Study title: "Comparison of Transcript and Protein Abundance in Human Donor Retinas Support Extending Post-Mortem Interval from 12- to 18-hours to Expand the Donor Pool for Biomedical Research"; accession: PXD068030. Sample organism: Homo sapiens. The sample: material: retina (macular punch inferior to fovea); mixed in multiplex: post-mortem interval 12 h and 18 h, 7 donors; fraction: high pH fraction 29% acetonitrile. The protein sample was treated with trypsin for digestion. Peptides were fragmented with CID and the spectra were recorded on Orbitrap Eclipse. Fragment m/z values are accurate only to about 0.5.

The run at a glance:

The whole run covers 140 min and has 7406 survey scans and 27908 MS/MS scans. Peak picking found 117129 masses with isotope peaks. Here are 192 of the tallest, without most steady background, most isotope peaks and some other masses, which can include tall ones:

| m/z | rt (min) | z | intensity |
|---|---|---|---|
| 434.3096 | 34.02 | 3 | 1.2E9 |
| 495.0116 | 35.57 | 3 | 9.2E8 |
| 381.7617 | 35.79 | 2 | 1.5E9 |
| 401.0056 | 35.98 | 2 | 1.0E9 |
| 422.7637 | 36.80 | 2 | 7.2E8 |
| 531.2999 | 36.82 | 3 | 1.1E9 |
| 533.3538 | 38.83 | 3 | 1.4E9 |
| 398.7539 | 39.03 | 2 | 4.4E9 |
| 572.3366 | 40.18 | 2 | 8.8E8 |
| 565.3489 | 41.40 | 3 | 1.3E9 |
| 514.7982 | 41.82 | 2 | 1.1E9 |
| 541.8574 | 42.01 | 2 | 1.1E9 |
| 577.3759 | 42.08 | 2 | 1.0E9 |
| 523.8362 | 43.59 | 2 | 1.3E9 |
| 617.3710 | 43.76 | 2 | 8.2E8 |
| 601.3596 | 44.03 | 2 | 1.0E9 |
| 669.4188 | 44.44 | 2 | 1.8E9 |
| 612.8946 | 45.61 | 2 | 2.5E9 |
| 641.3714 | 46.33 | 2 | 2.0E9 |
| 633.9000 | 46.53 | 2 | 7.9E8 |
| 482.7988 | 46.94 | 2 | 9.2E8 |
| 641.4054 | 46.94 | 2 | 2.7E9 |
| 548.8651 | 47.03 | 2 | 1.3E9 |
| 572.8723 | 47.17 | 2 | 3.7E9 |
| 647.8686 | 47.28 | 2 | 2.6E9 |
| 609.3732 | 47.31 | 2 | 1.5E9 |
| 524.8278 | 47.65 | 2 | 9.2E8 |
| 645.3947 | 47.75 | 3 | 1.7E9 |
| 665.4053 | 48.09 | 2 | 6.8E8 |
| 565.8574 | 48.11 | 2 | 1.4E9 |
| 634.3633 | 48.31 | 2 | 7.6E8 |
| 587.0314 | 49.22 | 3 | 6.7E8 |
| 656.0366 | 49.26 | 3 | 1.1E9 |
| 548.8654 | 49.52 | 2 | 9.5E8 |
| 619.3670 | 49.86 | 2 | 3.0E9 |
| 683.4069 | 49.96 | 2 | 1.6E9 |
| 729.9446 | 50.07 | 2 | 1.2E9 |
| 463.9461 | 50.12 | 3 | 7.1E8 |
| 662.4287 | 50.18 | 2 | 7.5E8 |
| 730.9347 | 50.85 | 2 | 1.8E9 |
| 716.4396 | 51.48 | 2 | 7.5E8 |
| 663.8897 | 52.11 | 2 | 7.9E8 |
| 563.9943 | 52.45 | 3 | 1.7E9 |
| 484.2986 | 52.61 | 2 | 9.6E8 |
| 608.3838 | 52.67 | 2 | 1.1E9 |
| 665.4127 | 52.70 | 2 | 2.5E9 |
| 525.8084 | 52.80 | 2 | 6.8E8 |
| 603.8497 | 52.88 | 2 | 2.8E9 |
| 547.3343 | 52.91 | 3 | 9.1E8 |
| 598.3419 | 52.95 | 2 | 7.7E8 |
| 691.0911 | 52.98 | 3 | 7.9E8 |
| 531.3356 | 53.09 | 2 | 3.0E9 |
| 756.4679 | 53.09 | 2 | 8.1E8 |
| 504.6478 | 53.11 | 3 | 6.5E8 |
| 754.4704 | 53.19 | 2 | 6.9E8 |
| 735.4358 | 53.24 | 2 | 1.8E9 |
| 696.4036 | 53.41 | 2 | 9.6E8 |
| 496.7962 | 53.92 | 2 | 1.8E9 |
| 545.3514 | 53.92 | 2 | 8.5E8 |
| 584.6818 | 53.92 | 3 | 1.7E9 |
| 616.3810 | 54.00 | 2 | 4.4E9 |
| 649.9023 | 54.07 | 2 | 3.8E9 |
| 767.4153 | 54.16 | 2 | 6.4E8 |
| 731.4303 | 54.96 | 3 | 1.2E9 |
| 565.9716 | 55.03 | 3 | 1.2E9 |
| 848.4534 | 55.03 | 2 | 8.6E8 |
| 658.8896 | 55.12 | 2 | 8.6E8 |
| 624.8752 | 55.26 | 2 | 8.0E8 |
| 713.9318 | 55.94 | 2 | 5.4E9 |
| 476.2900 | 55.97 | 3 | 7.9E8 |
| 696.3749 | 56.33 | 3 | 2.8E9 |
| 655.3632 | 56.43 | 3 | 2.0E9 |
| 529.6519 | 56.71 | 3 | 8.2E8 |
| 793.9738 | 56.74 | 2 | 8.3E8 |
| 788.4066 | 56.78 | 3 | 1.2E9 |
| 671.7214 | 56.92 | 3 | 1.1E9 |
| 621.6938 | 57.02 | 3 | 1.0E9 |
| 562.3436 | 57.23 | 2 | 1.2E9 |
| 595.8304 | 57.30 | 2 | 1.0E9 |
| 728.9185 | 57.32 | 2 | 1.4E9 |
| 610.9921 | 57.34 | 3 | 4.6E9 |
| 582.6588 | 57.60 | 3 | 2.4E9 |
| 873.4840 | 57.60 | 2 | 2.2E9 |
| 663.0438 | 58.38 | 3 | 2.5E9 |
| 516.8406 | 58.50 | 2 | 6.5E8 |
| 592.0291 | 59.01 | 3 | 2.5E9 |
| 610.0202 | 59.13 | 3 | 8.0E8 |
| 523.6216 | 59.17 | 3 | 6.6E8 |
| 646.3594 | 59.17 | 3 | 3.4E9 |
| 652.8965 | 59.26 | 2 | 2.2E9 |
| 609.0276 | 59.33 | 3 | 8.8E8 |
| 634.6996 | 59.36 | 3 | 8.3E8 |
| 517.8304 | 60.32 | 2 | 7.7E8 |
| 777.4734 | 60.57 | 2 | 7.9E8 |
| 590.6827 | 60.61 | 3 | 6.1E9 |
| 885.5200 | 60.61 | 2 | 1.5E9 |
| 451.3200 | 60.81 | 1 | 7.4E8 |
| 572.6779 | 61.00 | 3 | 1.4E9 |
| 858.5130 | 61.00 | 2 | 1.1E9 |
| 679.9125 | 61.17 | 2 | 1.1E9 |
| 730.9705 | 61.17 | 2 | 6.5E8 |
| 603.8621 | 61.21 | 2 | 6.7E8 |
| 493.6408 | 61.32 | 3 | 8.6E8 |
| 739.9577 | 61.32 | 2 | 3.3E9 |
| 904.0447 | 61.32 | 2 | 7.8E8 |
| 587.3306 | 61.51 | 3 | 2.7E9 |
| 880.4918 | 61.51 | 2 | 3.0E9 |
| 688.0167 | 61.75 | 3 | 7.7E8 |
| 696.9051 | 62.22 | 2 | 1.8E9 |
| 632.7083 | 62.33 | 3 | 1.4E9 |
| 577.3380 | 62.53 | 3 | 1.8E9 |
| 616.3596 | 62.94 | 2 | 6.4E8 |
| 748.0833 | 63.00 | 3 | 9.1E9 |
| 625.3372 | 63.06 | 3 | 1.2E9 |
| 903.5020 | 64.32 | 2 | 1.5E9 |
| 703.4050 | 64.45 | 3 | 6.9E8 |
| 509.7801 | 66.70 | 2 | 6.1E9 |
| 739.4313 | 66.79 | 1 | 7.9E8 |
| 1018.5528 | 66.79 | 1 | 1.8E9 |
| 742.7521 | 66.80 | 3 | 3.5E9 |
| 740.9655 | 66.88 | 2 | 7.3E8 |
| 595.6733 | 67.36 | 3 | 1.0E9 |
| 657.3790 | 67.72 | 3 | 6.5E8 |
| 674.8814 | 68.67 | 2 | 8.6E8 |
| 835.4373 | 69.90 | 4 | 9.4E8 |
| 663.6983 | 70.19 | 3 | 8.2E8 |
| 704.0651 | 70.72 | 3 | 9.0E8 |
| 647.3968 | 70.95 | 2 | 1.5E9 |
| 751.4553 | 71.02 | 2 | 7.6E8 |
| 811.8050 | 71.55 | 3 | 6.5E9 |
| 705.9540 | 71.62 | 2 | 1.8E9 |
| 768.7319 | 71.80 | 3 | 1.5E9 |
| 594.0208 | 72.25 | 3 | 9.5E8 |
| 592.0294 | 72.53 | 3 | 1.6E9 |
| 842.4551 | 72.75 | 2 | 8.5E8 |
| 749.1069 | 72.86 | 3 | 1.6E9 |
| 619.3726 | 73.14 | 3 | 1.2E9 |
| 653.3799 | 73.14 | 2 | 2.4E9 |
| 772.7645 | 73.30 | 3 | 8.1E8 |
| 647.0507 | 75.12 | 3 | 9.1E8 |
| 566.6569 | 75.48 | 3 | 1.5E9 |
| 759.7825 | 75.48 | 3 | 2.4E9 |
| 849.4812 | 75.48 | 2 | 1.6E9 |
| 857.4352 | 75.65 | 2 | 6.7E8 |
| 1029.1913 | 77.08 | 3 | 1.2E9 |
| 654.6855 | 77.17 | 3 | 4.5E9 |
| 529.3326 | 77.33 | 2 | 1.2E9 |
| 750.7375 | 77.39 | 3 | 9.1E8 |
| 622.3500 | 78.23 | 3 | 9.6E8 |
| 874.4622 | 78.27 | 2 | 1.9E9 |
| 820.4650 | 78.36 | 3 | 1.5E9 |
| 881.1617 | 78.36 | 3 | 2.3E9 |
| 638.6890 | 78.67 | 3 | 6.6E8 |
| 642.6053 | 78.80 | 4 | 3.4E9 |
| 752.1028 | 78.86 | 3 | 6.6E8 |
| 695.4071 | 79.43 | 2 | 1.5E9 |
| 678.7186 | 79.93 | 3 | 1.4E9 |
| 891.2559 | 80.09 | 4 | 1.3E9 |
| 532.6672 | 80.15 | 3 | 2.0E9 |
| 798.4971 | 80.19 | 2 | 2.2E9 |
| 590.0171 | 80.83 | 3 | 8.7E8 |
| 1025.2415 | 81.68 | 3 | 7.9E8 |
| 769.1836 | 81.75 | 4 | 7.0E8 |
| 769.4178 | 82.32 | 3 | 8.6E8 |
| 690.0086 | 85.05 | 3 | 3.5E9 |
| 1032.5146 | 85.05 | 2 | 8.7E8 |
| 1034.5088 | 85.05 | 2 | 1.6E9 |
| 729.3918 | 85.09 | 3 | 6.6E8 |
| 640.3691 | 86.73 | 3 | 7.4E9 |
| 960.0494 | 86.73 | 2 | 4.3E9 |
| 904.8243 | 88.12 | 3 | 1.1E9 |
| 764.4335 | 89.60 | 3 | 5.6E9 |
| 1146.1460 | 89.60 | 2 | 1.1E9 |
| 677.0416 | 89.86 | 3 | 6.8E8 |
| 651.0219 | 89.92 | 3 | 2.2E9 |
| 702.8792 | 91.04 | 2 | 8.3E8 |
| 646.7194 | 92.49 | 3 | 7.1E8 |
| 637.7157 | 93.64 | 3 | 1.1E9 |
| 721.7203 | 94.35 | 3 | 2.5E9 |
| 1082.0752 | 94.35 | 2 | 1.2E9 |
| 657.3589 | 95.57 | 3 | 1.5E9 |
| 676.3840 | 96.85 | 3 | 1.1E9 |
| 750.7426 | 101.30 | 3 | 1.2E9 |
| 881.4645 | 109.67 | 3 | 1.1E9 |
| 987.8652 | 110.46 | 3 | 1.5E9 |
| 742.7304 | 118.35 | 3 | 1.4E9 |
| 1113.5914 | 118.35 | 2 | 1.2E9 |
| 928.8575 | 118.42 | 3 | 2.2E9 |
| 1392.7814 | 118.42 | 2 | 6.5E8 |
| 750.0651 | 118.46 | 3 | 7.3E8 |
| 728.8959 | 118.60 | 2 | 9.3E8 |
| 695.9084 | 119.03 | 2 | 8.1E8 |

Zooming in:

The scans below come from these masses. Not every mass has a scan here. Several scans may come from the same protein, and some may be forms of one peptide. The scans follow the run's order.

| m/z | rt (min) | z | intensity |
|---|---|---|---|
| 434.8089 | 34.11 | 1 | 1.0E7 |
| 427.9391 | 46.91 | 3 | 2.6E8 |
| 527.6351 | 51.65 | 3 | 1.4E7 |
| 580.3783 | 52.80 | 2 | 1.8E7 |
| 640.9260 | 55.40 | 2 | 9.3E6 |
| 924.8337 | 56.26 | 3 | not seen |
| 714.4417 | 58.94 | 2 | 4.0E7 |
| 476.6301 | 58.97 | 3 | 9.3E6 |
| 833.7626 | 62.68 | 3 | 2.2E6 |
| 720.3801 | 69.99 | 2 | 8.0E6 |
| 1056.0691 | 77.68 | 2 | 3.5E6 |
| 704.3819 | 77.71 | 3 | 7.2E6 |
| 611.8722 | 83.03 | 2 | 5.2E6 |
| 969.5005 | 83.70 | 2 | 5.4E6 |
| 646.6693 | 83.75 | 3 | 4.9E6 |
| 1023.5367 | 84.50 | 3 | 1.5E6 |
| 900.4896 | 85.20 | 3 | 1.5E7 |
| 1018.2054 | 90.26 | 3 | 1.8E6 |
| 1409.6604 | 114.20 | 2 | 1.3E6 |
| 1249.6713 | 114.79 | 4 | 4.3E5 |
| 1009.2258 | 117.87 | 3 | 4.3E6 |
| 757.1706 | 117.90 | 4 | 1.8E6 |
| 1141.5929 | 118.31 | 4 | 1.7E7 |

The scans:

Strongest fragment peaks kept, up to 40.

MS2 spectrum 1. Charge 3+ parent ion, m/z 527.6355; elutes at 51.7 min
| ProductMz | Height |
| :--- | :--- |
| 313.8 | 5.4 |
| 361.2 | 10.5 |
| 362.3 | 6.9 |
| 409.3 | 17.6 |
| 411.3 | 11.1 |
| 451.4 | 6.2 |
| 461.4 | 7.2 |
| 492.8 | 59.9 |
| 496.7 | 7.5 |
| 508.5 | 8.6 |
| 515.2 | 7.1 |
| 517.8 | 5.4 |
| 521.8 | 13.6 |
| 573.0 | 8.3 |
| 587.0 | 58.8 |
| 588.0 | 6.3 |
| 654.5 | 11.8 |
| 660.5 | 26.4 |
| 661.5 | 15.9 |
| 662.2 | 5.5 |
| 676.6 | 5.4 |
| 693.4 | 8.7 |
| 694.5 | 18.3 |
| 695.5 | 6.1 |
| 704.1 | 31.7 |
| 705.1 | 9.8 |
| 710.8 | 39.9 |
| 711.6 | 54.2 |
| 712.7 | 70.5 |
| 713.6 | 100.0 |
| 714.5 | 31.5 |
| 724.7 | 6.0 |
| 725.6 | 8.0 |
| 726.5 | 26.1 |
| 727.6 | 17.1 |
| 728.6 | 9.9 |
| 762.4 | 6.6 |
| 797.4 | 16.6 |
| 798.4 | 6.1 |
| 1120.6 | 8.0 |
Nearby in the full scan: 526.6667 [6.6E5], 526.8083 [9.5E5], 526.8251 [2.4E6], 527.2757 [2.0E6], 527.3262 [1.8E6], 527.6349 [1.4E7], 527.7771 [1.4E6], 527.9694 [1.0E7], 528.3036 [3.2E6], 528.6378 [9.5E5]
Matched peaks:
409.3 → y3
726.5 → y6
797.4 → y7
1120.6 → y10
461.4 → b1
587.0 → b8++
660.5 → b9++
704.1 → b10++
654.5 → b3-NH3
521.8 → prec-H2O+++
798.4 → y7 iso1
Shortlist:
* [TMTpro]-RPIIAGMEFSR, 99%

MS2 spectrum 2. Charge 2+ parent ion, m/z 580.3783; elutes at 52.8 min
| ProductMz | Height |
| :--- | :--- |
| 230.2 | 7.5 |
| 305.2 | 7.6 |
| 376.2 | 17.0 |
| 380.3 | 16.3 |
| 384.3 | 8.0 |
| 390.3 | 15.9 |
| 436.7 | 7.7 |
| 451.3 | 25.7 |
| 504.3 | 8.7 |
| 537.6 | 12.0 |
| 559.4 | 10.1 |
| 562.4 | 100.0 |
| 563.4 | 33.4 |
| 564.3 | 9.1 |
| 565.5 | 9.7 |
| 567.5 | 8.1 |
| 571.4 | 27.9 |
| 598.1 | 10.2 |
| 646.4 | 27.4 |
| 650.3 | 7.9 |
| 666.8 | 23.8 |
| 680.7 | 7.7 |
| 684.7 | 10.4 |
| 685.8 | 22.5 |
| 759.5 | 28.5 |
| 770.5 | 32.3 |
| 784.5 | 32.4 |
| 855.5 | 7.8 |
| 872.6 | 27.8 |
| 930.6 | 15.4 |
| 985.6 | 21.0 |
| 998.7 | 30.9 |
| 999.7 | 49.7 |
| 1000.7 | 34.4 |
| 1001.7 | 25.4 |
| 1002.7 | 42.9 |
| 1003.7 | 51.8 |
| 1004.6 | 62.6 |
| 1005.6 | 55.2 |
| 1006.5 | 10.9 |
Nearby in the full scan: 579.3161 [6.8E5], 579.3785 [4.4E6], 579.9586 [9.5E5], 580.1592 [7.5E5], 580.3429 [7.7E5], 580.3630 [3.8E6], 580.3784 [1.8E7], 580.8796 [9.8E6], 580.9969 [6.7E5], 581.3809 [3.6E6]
Matched peaks:
784.5 → y8
376.2 → b1
504.3 → b3
646.4 → b5
759.5 → b6
872.6 → b7
985.6 → b8
384.3 → y3-NH3
855.5 → b7-NH3
571.4 → prec-H2O++
Shortlist:
* [TMTpro]-AGAAAILIR, 99%

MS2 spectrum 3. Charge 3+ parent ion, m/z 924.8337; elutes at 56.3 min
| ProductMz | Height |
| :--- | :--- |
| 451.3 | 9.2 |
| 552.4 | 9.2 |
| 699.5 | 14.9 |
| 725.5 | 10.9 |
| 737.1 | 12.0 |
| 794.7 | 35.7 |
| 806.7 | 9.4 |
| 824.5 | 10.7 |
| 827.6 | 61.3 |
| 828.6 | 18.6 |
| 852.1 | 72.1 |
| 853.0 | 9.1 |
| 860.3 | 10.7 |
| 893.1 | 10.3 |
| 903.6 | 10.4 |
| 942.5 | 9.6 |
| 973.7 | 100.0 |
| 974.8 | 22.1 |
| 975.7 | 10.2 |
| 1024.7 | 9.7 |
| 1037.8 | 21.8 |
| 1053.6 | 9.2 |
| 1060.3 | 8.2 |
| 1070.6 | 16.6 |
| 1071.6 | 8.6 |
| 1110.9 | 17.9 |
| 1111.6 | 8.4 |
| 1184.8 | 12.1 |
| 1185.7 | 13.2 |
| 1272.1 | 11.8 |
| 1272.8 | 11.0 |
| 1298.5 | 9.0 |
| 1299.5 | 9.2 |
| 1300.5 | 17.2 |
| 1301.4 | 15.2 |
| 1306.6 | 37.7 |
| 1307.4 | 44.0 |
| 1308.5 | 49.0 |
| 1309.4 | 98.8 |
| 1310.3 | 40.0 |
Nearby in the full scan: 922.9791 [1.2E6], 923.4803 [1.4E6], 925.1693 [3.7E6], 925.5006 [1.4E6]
Matched peaks:
451.3 → y1
552.4 → y2
699.5 → y3
827.6 → y5
942.5 → y6
1070.6 → y7
1185.7 → y8
1024.7 → y13++
1060.3 → y14++
725.5 → b4
824.5 → b5
737.1 → b8++
794.7 → b9++
852.1 → b10++
973.7 → b12++
1037.8 → b14++
1053.6 → y7-NH3
1110.9 → y15++ or b15++
828.6 → y5 iso1
1071.6 → y7 iso1
Shortlist:
* [TMTpro]-TFTAVSEK[TMTpro]DDQDGAFTK[TMTpro], 99%

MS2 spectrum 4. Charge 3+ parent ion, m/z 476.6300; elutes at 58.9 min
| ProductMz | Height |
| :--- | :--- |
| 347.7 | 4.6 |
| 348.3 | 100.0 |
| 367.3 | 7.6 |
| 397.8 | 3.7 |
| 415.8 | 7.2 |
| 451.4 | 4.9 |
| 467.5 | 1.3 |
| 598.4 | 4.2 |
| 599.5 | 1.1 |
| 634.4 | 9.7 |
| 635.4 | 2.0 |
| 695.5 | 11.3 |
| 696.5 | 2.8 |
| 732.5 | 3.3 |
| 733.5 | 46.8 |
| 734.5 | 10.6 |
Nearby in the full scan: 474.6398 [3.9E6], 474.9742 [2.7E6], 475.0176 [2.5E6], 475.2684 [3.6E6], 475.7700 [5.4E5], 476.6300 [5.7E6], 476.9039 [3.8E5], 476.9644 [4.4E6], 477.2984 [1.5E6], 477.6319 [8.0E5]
Matched peaks:
451.4 → y1
598.4 → y2
695.5 → y3
348.3 → y3++
397.8 → y4++
634.4 → b3
733.5 → b4
367.3 → b4++
415.8 → b5++
599.5 → y2 iso1
635.4 → b3 iso1
696.5 → y3 iso1
734.5 → b4 iso1
Shortlist:
* [TMTpro]-TVEVPFK[TMTpro], 99%

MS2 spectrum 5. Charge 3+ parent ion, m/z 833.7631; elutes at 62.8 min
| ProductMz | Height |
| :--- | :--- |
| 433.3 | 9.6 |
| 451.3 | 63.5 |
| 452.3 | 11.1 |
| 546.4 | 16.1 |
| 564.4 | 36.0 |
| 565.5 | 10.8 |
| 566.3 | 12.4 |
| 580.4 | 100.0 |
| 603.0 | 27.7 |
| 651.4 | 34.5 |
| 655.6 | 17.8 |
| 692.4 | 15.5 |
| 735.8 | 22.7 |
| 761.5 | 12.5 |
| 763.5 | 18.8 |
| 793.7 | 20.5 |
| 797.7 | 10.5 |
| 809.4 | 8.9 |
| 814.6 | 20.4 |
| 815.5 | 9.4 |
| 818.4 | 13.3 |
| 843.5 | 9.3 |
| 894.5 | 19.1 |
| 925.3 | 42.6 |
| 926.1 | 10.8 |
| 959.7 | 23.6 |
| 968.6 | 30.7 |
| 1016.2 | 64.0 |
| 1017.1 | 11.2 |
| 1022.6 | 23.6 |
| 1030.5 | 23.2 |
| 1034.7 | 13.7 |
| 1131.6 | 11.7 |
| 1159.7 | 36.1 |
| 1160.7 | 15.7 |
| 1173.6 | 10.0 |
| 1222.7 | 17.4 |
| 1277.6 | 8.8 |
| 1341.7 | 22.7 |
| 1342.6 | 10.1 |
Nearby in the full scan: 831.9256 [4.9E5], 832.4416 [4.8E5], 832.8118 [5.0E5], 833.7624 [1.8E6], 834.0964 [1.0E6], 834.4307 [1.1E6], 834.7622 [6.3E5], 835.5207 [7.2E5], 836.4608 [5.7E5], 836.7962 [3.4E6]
Matched peaks:
451.3 → y1
564.4 → y2
651.4 → y3
814.6 → y4
1030.5 → y6
1277.6 → y8
692.4 → b4
763.5 → b5
894.5 → b6
1022.6 → b8
1222.7 → b10
655.6 → b11++
735.8 → b12++
843.5 → b14++
925.3 → b15++
968.6 → b16++
433.3 → y1-H2O
1173.6 → y7-NH3
603.0 → b10-H2O++
1016.2 → b17-H2O++
546.4 → y2-H2O or b9-H2O++
452.3 → y1 iso1
565.5 → y2 iso1
815.5 → y4 iso1
Shortlist:
* [TMTpro]-NSSVAMGASLSC[Carbamidomethyl]SEYSLK[TMTpro], 99%

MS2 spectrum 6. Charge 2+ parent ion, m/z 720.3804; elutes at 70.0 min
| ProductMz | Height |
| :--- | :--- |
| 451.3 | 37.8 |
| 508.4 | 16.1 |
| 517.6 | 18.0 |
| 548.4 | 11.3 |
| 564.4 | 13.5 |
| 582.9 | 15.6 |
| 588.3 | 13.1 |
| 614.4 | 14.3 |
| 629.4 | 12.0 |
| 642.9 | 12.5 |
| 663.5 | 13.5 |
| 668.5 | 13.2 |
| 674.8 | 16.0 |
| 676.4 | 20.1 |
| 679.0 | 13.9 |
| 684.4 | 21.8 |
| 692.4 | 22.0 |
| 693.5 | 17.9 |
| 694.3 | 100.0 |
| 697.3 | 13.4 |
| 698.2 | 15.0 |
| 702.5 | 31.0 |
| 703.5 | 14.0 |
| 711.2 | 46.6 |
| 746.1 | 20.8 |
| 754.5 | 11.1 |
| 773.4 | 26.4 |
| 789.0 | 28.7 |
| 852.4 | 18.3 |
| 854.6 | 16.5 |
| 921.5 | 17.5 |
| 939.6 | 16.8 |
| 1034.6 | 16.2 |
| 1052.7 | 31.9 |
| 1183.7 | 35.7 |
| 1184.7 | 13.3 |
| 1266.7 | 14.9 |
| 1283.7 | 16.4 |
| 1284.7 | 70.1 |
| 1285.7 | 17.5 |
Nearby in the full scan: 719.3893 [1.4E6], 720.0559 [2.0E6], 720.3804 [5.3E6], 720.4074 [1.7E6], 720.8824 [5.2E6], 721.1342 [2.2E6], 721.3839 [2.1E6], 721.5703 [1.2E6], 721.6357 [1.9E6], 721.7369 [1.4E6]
Matched peaks:
588.3 → y5
921.5 → y8
852.4 → b5
939.6 → b6
1052.7 → b7
1183.7 → b8
1284.7 → b9
1034.6 → b7-H2O
1266.7 → b9-H2O
711.2 → prec-H2O++
1184.7 → b8 iso1
1285.7 → b9 iso1
Shortlist:
* [TMTpro]-LTFGESLMTH, 99%

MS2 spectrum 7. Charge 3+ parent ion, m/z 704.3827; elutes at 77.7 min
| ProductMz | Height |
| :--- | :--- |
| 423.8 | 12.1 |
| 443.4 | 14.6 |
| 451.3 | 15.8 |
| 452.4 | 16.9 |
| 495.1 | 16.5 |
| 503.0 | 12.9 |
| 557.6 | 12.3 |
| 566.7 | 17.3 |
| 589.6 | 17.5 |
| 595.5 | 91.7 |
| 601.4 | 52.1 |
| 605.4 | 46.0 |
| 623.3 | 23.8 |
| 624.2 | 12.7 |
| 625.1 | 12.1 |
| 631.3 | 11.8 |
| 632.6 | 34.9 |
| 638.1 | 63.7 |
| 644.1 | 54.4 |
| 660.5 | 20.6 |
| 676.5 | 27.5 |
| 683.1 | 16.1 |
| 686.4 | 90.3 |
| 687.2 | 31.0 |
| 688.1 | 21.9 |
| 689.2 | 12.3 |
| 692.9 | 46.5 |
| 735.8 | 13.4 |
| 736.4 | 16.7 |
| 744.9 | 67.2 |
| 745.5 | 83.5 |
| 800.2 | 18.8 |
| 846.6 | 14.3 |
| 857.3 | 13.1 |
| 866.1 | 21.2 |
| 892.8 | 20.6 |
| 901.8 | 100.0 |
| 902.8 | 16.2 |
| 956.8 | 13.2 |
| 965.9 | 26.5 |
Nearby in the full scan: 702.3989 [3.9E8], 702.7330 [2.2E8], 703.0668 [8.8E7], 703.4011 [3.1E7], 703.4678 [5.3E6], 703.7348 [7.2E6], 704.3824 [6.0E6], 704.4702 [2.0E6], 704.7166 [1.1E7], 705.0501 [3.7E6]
Matched peaks:
495.1 → y4
623.3 → y5
736.4 → y6
632.6 → b3
745.5 → b4
846.6 → b5
566.7 → b8++
744.9 → b11++
866.1 → b13++
901.8 → b14++
965.9 → b15++
605.4 → y5-H2O
800.2 → b12-H2O++
892.8 → b14-H2O++
624.2 → y5 iso1
Shortlist:
* [TMTpro]-IITITGTQDQIQNAQY, 90%

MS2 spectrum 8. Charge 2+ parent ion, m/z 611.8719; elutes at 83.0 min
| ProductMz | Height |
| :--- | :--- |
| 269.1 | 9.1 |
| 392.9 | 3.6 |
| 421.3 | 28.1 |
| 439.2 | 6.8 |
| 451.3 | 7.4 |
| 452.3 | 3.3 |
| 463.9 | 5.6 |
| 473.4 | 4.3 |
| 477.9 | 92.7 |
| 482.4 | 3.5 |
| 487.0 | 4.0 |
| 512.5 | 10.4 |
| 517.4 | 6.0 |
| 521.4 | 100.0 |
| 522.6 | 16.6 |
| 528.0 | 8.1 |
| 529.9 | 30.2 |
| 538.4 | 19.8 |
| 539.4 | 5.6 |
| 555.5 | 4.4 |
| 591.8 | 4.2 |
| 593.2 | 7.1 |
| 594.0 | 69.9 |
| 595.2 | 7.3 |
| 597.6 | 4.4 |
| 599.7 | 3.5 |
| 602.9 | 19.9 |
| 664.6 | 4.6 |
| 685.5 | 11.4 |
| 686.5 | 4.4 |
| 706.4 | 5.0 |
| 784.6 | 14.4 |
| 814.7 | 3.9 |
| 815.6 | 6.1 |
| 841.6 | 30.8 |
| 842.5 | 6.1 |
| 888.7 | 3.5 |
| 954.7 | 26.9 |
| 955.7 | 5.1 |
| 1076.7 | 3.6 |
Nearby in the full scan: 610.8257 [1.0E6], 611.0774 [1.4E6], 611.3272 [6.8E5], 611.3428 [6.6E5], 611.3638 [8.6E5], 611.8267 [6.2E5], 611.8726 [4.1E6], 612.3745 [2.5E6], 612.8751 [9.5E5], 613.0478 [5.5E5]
Matched peaks:
269.1 → y2
439.2 → y4
538.4 → y5
706.4 → y7
517.4 → b2
685.5 → b4
784.6 → b5
841.6 → b6
954.7 → b7
421.3 → y4-H2O
602.9 → prec-H2O++
539.4 → y5 iso1
686.5 → b4 iso1
842.5 → b6 iso1
955.7 → b7 iso1
Shortlist:
* [TMTpro]-VLPAVGISY, 99%

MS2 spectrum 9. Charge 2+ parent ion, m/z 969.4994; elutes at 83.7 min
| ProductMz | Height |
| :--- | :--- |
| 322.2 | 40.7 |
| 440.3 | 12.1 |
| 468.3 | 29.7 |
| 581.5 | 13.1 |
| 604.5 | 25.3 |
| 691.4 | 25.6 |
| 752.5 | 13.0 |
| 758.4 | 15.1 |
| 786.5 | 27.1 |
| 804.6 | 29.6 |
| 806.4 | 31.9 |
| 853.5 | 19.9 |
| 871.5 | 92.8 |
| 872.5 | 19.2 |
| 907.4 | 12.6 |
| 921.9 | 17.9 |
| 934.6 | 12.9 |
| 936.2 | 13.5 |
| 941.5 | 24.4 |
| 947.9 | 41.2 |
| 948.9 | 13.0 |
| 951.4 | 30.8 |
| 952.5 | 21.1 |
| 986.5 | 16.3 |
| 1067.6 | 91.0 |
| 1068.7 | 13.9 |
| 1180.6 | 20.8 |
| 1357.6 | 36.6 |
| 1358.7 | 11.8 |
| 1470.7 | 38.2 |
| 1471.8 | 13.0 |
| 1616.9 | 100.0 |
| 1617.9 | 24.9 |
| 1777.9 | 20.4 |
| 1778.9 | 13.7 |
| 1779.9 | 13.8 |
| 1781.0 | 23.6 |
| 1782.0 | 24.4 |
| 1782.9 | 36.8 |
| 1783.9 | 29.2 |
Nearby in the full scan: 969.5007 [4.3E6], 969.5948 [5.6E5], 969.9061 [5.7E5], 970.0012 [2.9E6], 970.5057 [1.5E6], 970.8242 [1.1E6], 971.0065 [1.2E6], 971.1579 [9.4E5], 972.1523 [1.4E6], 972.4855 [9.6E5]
Matched peaks:
322.2 → y2
758.4 → y6
871.5 → y7
986.5 → y8
1357.6 → y12
1470.7 → y13
468.3 → b1
581.5 → b2
752.5 → b4
853.5 → b5
1067.6 → b7
1180.6 → b8
1616.9 → b12
934.6 → b6-H2O
440.3 → a1
872.5 → y7 iso1
1068.7 → b7 iso1
1358.7 → y12 iso1
1471.8 → y13 iso1
1617.9 → b12 iso1
Shortlist:
* [TMTpro]-YLGNTVDLSSFDFR, 99%

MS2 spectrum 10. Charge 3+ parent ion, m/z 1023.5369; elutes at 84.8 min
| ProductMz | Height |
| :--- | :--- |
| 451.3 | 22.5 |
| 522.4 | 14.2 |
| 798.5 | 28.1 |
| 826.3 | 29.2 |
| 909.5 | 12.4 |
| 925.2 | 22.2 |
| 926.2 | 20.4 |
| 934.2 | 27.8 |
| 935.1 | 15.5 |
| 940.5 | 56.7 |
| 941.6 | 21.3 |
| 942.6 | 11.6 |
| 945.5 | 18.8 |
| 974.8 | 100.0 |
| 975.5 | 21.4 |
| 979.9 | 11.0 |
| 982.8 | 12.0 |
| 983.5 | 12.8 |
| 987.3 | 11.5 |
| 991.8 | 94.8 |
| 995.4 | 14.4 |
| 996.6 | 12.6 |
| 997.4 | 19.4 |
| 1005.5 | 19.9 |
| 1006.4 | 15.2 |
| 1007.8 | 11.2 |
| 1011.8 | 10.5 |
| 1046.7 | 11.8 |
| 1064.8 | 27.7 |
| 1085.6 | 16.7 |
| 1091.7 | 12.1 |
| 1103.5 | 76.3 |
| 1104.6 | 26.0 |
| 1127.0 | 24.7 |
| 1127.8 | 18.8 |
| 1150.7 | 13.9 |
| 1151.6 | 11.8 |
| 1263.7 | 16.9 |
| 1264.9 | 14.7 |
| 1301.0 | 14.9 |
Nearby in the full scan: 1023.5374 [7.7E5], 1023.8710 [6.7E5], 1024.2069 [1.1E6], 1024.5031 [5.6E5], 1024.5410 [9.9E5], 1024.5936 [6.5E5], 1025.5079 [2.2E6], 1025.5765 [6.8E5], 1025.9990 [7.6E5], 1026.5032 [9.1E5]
Matched peaks:
451.3 → y1
522.4 → y2
798.5 → y4
945.5 → y5
1046.7 → y6
1103.5 → y7
940.5 → b6
1150.7 → b8
1263.7 → b9
826.3 → b13++
934.2 → b15++
983.5 → b16++
1085.6 → y7-H2O
925.2 → b15-H2O++
974.8 → b16-H2O++
941.6 → b6 iso1
1104.6 → y7 iso1
1151.6 → b8 iso1
Shortlist:
* [TMTpro]-QTYSGVPIIAANMDTVGTFEM[Oxidation]AK[TMTpro], 90%

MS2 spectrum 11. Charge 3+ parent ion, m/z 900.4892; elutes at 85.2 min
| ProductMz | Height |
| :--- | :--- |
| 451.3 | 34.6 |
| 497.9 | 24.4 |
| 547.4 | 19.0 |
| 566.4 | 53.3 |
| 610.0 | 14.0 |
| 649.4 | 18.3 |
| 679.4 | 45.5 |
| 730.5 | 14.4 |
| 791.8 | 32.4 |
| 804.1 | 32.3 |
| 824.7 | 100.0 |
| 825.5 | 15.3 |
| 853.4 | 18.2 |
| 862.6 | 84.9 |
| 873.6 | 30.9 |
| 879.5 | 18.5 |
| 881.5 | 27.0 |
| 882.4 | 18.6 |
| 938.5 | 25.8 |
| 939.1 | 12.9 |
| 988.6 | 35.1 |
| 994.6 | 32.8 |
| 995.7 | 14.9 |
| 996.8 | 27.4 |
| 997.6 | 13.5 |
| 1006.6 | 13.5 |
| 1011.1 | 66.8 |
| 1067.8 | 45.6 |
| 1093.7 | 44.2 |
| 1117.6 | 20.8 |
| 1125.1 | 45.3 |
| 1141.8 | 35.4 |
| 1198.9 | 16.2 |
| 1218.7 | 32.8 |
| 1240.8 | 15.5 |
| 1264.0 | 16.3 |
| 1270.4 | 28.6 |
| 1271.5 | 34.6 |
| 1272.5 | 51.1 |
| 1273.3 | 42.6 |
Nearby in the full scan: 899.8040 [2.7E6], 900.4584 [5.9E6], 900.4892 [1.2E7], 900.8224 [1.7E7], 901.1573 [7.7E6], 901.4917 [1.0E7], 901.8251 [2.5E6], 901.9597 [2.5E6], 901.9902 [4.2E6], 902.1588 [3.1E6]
Matched peaks:
451.3 → y1
566.4 → y2
679.4 → y3
873.6 → y5
988.6 → y6
1117.6 → y7
1218.7 → y8
610.0 → y8++
730.5 → y11++
804.1 → y12++
853.4 → y13++
938.5 → y15++
1141.8 → y19++
881.5 → b6
994.6 → b7
497.9 → b7++
1093.7 → b8
547.4 → b8++
1240.8 → b9
649.4 → b10++
791.8 → b13++
1011.1 → b17++
1067.8 → b18++
1125.1 → b19++
882.4 → b6 iso1
995.7 → b7 iso1
Shortlist:
* [TMTpro]-LYGADGLVFGALTEDGHIDK[TMTpro], 99%

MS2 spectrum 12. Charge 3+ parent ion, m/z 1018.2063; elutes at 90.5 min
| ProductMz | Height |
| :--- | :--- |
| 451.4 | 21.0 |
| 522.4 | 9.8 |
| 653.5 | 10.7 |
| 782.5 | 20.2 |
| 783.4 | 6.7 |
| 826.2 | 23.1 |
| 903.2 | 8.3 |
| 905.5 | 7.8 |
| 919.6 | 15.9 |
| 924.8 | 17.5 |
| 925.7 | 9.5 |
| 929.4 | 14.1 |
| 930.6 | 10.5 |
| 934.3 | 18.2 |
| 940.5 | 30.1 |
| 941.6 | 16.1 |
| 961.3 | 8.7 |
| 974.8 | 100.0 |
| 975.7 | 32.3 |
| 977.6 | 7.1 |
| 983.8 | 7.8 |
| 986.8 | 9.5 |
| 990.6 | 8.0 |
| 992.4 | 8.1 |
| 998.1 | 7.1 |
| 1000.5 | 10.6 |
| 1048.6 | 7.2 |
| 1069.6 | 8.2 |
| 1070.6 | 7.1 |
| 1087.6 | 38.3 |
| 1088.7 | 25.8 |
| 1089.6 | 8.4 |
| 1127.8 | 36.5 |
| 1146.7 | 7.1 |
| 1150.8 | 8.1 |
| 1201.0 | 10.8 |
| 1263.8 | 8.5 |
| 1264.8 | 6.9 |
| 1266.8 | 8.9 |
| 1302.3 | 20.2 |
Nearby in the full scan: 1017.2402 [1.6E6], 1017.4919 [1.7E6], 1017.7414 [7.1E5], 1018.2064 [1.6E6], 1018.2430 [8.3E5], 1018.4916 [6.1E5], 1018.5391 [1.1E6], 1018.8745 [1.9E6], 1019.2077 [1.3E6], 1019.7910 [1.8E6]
Against scan 10, the neutral mass is about 15.99 Da lighter. Shared peaks include that scan's b6, b8, b9, b13++, b15++, b16++, y1 and y2. Moved by the same mass: scan 10's y4 to 782.5, y7 to 1087.6.
Matched peaks:
451.4 → y1
522.4 → y2
653.5 → y3
782.5 → y4
1087.6 → y7
940.5 → b6
1150.8 → b8
1263.8 → b9
826.2 → b13++
934.3 → b15++
983.8 → b16++
1201.0 → b20++
1069.6 → y7-H2O
974.8 → b16-H2O++
783.4 → y4 iso1
941.6 → b6 iso1
1088.7 → y7 iso1
1264.8 → b9 iso1
Shortlist:
* [TMTpro]-QTYSGVPIIAANMDTVGTFEMAK[TMTpro], 90%

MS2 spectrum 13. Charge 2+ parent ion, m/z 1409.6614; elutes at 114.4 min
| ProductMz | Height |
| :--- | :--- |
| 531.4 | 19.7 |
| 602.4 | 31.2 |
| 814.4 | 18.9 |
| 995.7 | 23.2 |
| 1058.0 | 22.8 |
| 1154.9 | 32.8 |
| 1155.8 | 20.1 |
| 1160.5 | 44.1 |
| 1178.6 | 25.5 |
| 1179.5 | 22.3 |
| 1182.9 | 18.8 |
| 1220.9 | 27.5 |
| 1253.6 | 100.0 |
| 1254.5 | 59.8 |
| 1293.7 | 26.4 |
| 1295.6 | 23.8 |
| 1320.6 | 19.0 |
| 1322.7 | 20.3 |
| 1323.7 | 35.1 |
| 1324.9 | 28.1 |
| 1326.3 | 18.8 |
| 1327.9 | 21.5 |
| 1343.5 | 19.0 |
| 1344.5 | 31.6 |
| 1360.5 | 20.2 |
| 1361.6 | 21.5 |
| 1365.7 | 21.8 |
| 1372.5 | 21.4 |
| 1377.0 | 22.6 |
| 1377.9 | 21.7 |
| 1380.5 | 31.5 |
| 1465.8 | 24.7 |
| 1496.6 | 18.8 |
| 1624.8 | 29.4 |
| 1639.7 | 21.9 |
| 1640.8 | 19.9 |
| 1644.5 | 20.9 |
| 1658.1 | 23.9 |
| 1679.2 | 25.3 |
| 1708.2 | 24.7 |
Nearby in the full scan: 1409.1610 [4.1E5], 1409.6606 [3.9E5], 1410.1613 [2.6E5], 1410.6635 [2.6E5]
Matched peaks:
1178.6 → y10
1293.7 → y11
1624.8 → y14
531.4 → b2
602.4 → b3
814.4 → b5
1322.7 → b9
1639.7 → b12
1160.5 → y10-H2O
1179.5 → y10 iso1
1640.8 → b12 iso1
Shortlist:
* [TMTpro]-LLAPDMFTESDDMFAAYFDSAR via the M+1 peak, 90%

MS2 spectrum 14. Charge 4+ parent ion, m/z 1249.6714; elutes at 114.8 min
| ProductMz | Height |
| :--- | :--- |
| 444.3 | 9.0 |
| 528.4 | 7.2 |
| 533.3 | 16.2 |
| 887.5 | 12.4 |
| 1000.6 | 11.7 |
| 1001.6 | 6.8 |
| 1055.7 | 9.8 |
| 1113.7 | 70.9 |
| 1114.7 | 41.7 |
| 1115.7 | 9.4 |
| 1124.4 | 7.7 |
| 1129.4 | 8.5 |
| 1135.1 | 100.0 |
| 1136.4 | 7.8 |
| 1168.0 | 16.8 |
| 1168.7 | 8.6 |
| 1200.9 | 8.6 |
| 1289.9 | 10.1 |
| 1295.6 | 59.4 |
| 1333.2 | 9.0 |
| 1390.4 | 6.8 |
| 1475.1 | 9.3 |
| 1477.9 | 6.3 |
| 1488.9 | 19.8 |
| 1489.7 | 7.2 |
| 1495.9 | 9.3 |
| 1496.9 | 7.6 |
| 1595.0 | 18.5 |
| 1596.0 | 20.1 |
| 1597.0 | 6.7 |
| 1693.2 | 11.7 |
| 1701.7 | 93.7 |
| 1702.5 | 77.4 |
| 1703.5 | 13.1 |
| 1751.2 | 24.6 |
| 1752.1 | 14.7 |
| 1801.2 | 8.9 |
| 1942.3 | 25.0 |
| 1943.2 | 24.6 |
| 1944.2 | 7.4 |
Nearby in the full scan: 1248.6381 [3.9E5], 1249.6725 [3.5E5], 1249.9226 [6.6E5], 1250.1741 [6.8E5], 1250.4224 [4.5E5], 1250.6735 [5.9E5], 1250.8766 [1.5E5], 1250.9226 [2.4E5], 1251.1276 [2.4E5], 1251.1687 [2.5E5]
Matched peaks:
1055.7 → y4
528.4 → y4++
1475.1 → y21++
1596.0 → y23++
1701.7 → y25++
1135.1 → y25+++
1751.2 → y26++
1168.0 → y26+++
1200.9 → y27+++
1942.3 → y29++
1488.9 → y34+++
533.3 → b2
887.5 → b5
444.3 → b5++
1000.6 → b6
1113.7 → b7
1495.9 → b10
1595.0 → b11
1477.9 → b10-H2O
1136.4 → b18-H2O++
1001.6 → b6 iso1
1114.7 → b7 iso1
1496.9 → b10 iso1
Shortlist:
* [TMTpro]-LDPQELLPWVVPNNQGIAQEEALHLIDEMDLN[Deamidated]GDK[TMTpro]K[TMTpro], 65%
* [TMTpro]-LDPQELLPWVVPNN[Deamidated]QGIAQEEALHLIDEMDLNGDK[TMTpro]K[TMTpro], 5%
* other, 30%
Same sequence; the site is what is uncertain.

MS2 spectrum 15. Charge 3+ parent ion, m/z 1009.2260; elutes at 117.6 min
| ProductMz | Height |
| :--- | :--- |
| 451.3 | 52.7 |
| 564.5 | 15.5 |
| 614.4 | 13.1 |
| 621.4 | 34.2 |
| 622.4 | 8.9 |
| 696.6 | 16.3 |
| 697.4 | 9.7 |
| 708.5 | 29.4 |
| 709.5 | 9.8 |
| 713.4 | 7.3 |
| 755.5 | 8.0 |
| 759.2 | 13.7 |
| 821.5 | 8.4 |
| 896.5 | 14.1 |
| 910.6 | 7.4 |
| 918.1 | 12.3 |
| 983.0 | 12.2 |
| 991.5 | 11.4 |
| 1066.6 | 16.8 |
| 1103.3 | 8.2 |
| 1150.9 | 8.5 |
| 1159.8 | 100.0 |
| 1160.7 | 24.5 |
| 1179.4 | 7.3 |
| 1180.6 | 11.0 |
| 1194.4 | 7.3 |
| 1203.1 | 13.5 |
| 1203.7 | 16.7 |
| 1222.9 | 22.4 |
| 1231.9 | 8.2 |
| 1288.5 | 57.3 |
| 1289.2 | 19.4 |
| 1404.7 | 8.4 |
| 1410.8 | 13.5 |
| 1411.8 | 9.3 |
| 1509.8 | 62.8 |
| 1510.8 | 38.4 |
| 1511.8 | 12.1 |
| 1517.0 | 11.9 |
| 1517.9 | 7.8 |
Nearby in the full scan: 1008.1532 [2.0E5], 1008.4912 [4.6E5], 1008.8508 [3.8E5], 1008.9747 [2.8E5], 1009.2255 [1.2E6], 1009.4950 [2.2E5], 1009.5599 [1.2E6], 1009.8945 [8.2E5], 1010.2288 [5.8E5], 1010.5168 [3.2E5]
Matched peaks:
451.3 → y1
564.5 → y2
621.4 → y3
708.5 → y4
821.5 → y5
1517.0 → y11
759.2 → y11++
1180.6 → b8
1410.8 → b10
1509.8 → b11
755.5 → b11++
918.1 → b14++
1103.3 → b17++
1159.8 → b18++
1203.1 → b19++
1231.9 → b20++
1288.5 → b21++
1150.9 → b18-H2O++
1194.4 → b19-H2O++
1222.9 → b20-H2O++
622.4 → y3 iso1
709.5 → y4 iso1
1411.8 → b10 iso1
1510.8 → b11 iso1
1517.9 → y11 iso1
Shortlist:
* [TMTpro]-LDLGSNEFTEVPEVLEQLSGLK[TMTpro], 90%

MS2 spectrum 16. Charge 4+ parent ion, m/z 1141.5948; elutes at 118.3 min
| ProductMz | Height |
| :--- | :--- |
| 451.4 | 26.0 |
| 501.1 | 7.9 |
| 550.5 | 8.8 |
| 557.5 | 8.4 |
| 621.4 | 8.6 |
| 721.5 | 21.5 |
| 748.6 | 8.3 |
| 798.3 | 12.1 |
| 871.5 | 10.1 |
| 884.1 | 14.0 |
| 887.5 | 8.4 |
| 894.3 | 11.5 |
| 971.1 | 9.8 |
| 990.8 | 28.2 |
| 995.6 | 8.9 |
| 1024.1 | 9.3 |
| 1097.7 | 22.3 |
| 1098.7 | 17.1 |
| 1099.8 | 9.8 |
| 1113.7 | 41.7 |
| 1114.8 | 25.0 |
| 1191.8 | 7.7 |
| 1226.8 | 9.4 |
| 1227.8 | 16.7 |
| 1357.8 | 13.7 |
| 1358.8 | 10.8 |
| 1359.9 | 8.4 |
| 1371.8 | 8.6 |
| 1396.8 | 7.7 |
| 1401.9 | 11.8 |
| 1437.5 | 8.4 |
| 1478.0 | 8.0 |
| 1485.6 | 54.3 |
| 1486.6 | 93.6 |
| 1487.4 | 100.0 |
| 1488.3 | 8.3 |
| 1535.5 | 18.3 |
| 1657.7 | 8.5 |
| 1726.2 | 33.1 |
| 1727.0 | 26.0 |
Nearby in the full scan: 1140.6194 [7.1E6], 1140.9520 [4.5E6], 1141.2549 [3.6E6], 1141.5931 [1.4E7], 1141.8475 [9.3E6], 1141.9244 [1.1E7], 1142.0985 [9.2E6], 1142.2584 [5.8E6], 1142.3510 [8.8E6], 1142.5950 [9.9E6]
Matched peaks:
451.4 → y1
1097.7 → y7
1226.8 → y8
1485.6 → y24++
990.8 → y24+++
1726.2 → y28++
887.5 → b5
501.1 → b6++
1113.7 → b7
557.5 → b7++
1396.8 → b9
748.6 → b10++
798.3 → b11++
721.5 → y4-NH3
1478.0 → b10-H2O
1098.7 → y7 iso1
1114.8 → b7 iso1
Shortlist:
* [TMTpro]-LDPQELLPWVVPNNQGIAQEEALHLIDEMDLN[Deamidated]GDK[TMTpro], 50%
* other, 50%

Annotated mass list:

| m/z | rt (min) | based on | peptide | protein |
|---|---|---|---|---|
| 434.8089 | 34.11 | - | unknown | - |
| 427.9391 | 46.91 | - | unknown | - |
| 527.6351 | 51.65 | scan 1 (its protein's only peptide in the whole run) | [TMTpro]-RPIIAGMEFSR | S1PR1 (rests on one peptide) |
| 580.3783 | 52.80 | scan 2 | [TMTpro]-AGAAAILIR | IBA57 |
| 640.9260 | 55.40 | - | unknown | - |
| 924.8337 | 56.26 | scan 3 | [TMTpro]-TFTAVSEK[TMTpro]DDQDGAFTK[TMTpro] | BLMH |
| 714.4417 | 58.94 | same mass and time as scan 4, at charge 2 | [TMTpro]-TVEVPFK[TMTpro] | GMPR2 |
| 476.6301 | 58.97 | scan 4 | [TMTpro]-TVEVPFK[TMTpro] | GMPR2 |
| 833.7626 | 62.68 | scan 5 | [TMTpro]-NSSVAMGASLSC[Carbamidomethyl]SEYSLK[TMTpro] | CUTC |
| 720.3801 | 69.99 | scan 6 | [TMTpro]-LTFGESLMTH | BLMH |
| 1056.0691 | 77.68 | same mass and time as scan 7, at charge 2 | [TMTpro]-IITITGTQDQIQNAQY | HNRNPK |
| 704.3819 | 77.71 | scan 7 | [TMTpro]-IITITGTQDQIQNAQY | HNRNPK |
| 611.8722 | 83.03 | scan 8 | [TMTpro]-VLPAVGISY | SLC25A24 |
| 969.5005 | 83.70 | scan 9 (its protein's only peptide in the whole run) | [TMTpro]-YLGNTVDLSSFDFR | MBD2 (rests on one peptide) |
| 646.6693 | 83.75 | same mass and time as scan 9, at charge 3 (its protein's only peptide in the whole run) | [TMTpro]-YLGNTVDLSSFDFR | MBD2 (rests on one peptide) |
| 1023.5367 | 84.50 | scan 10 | [TMTpro]-QTYSGVPIIAANMDTVGTFEM[Oxidation]AK[TMTpro] | GMPR2 |
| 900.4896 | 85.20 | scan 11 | [TMTpro]-LYGADGLVFGALTEDGHIDK[TMTpro] | CUTC |
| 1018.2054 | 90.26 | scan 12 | [TMTpro]-QTYSGVPIIAANMDTVGTFEMAK[TMTpro] | GMPR2 |
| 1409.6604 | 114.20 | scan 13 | [TMTpro]-LLAPDMFTESDDMFAAYFDSAR via the M+1 peak | PRP4K |
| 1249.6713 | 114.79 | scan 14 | [TMTpro]-LDPQELLPWVVPNNQGIAQEEALHLIDEMDLN[Deamidated]GDK[TMTpro]K[TMTpro] (uncertain) | RCN2, if the peptide is right |
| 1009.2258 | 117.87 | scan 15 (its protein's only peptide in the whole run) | [TMTpro]-LDLGSNEFTEVPEVLEQLSGLK[TMTpro] | ERBIN (rests on one peptide) |
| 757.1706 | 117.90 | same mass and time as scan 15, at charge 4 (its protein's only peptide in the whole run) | [TMTpro]-LDLGSNEFTEVPEVLEQLSGLK[TMTpro] | ERBIN (rests on one peptide) |
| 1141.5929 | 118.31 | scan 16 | [TMTpro]-LDPQELLPWVVPNNQGIAQEEALHLIDEMDLN[Deamidated]GDK[TMTpro] (uncertain) | RCN2, if the peptide is right |

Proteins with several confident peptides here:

- Scans 3 and 6: 2 peptides of Bleomycin hydrolase (BLMH, Q13867). These scans cover residues 363-372 and 375-391 of its 455 residues.
- Scans 4, 10 and 12: 2 peptides of GMP reductase 2 (GMPR2, Q9P2T1). These scans cover residues 43-65 and 292-298 of its 348 residues.
- Scans 5 and 11: 2 peptides of Copper homeostasis protein cutC homolog (CUTC, Q9NTM9). These scans cover residues 108-127 and 237-254 of its 273 residues.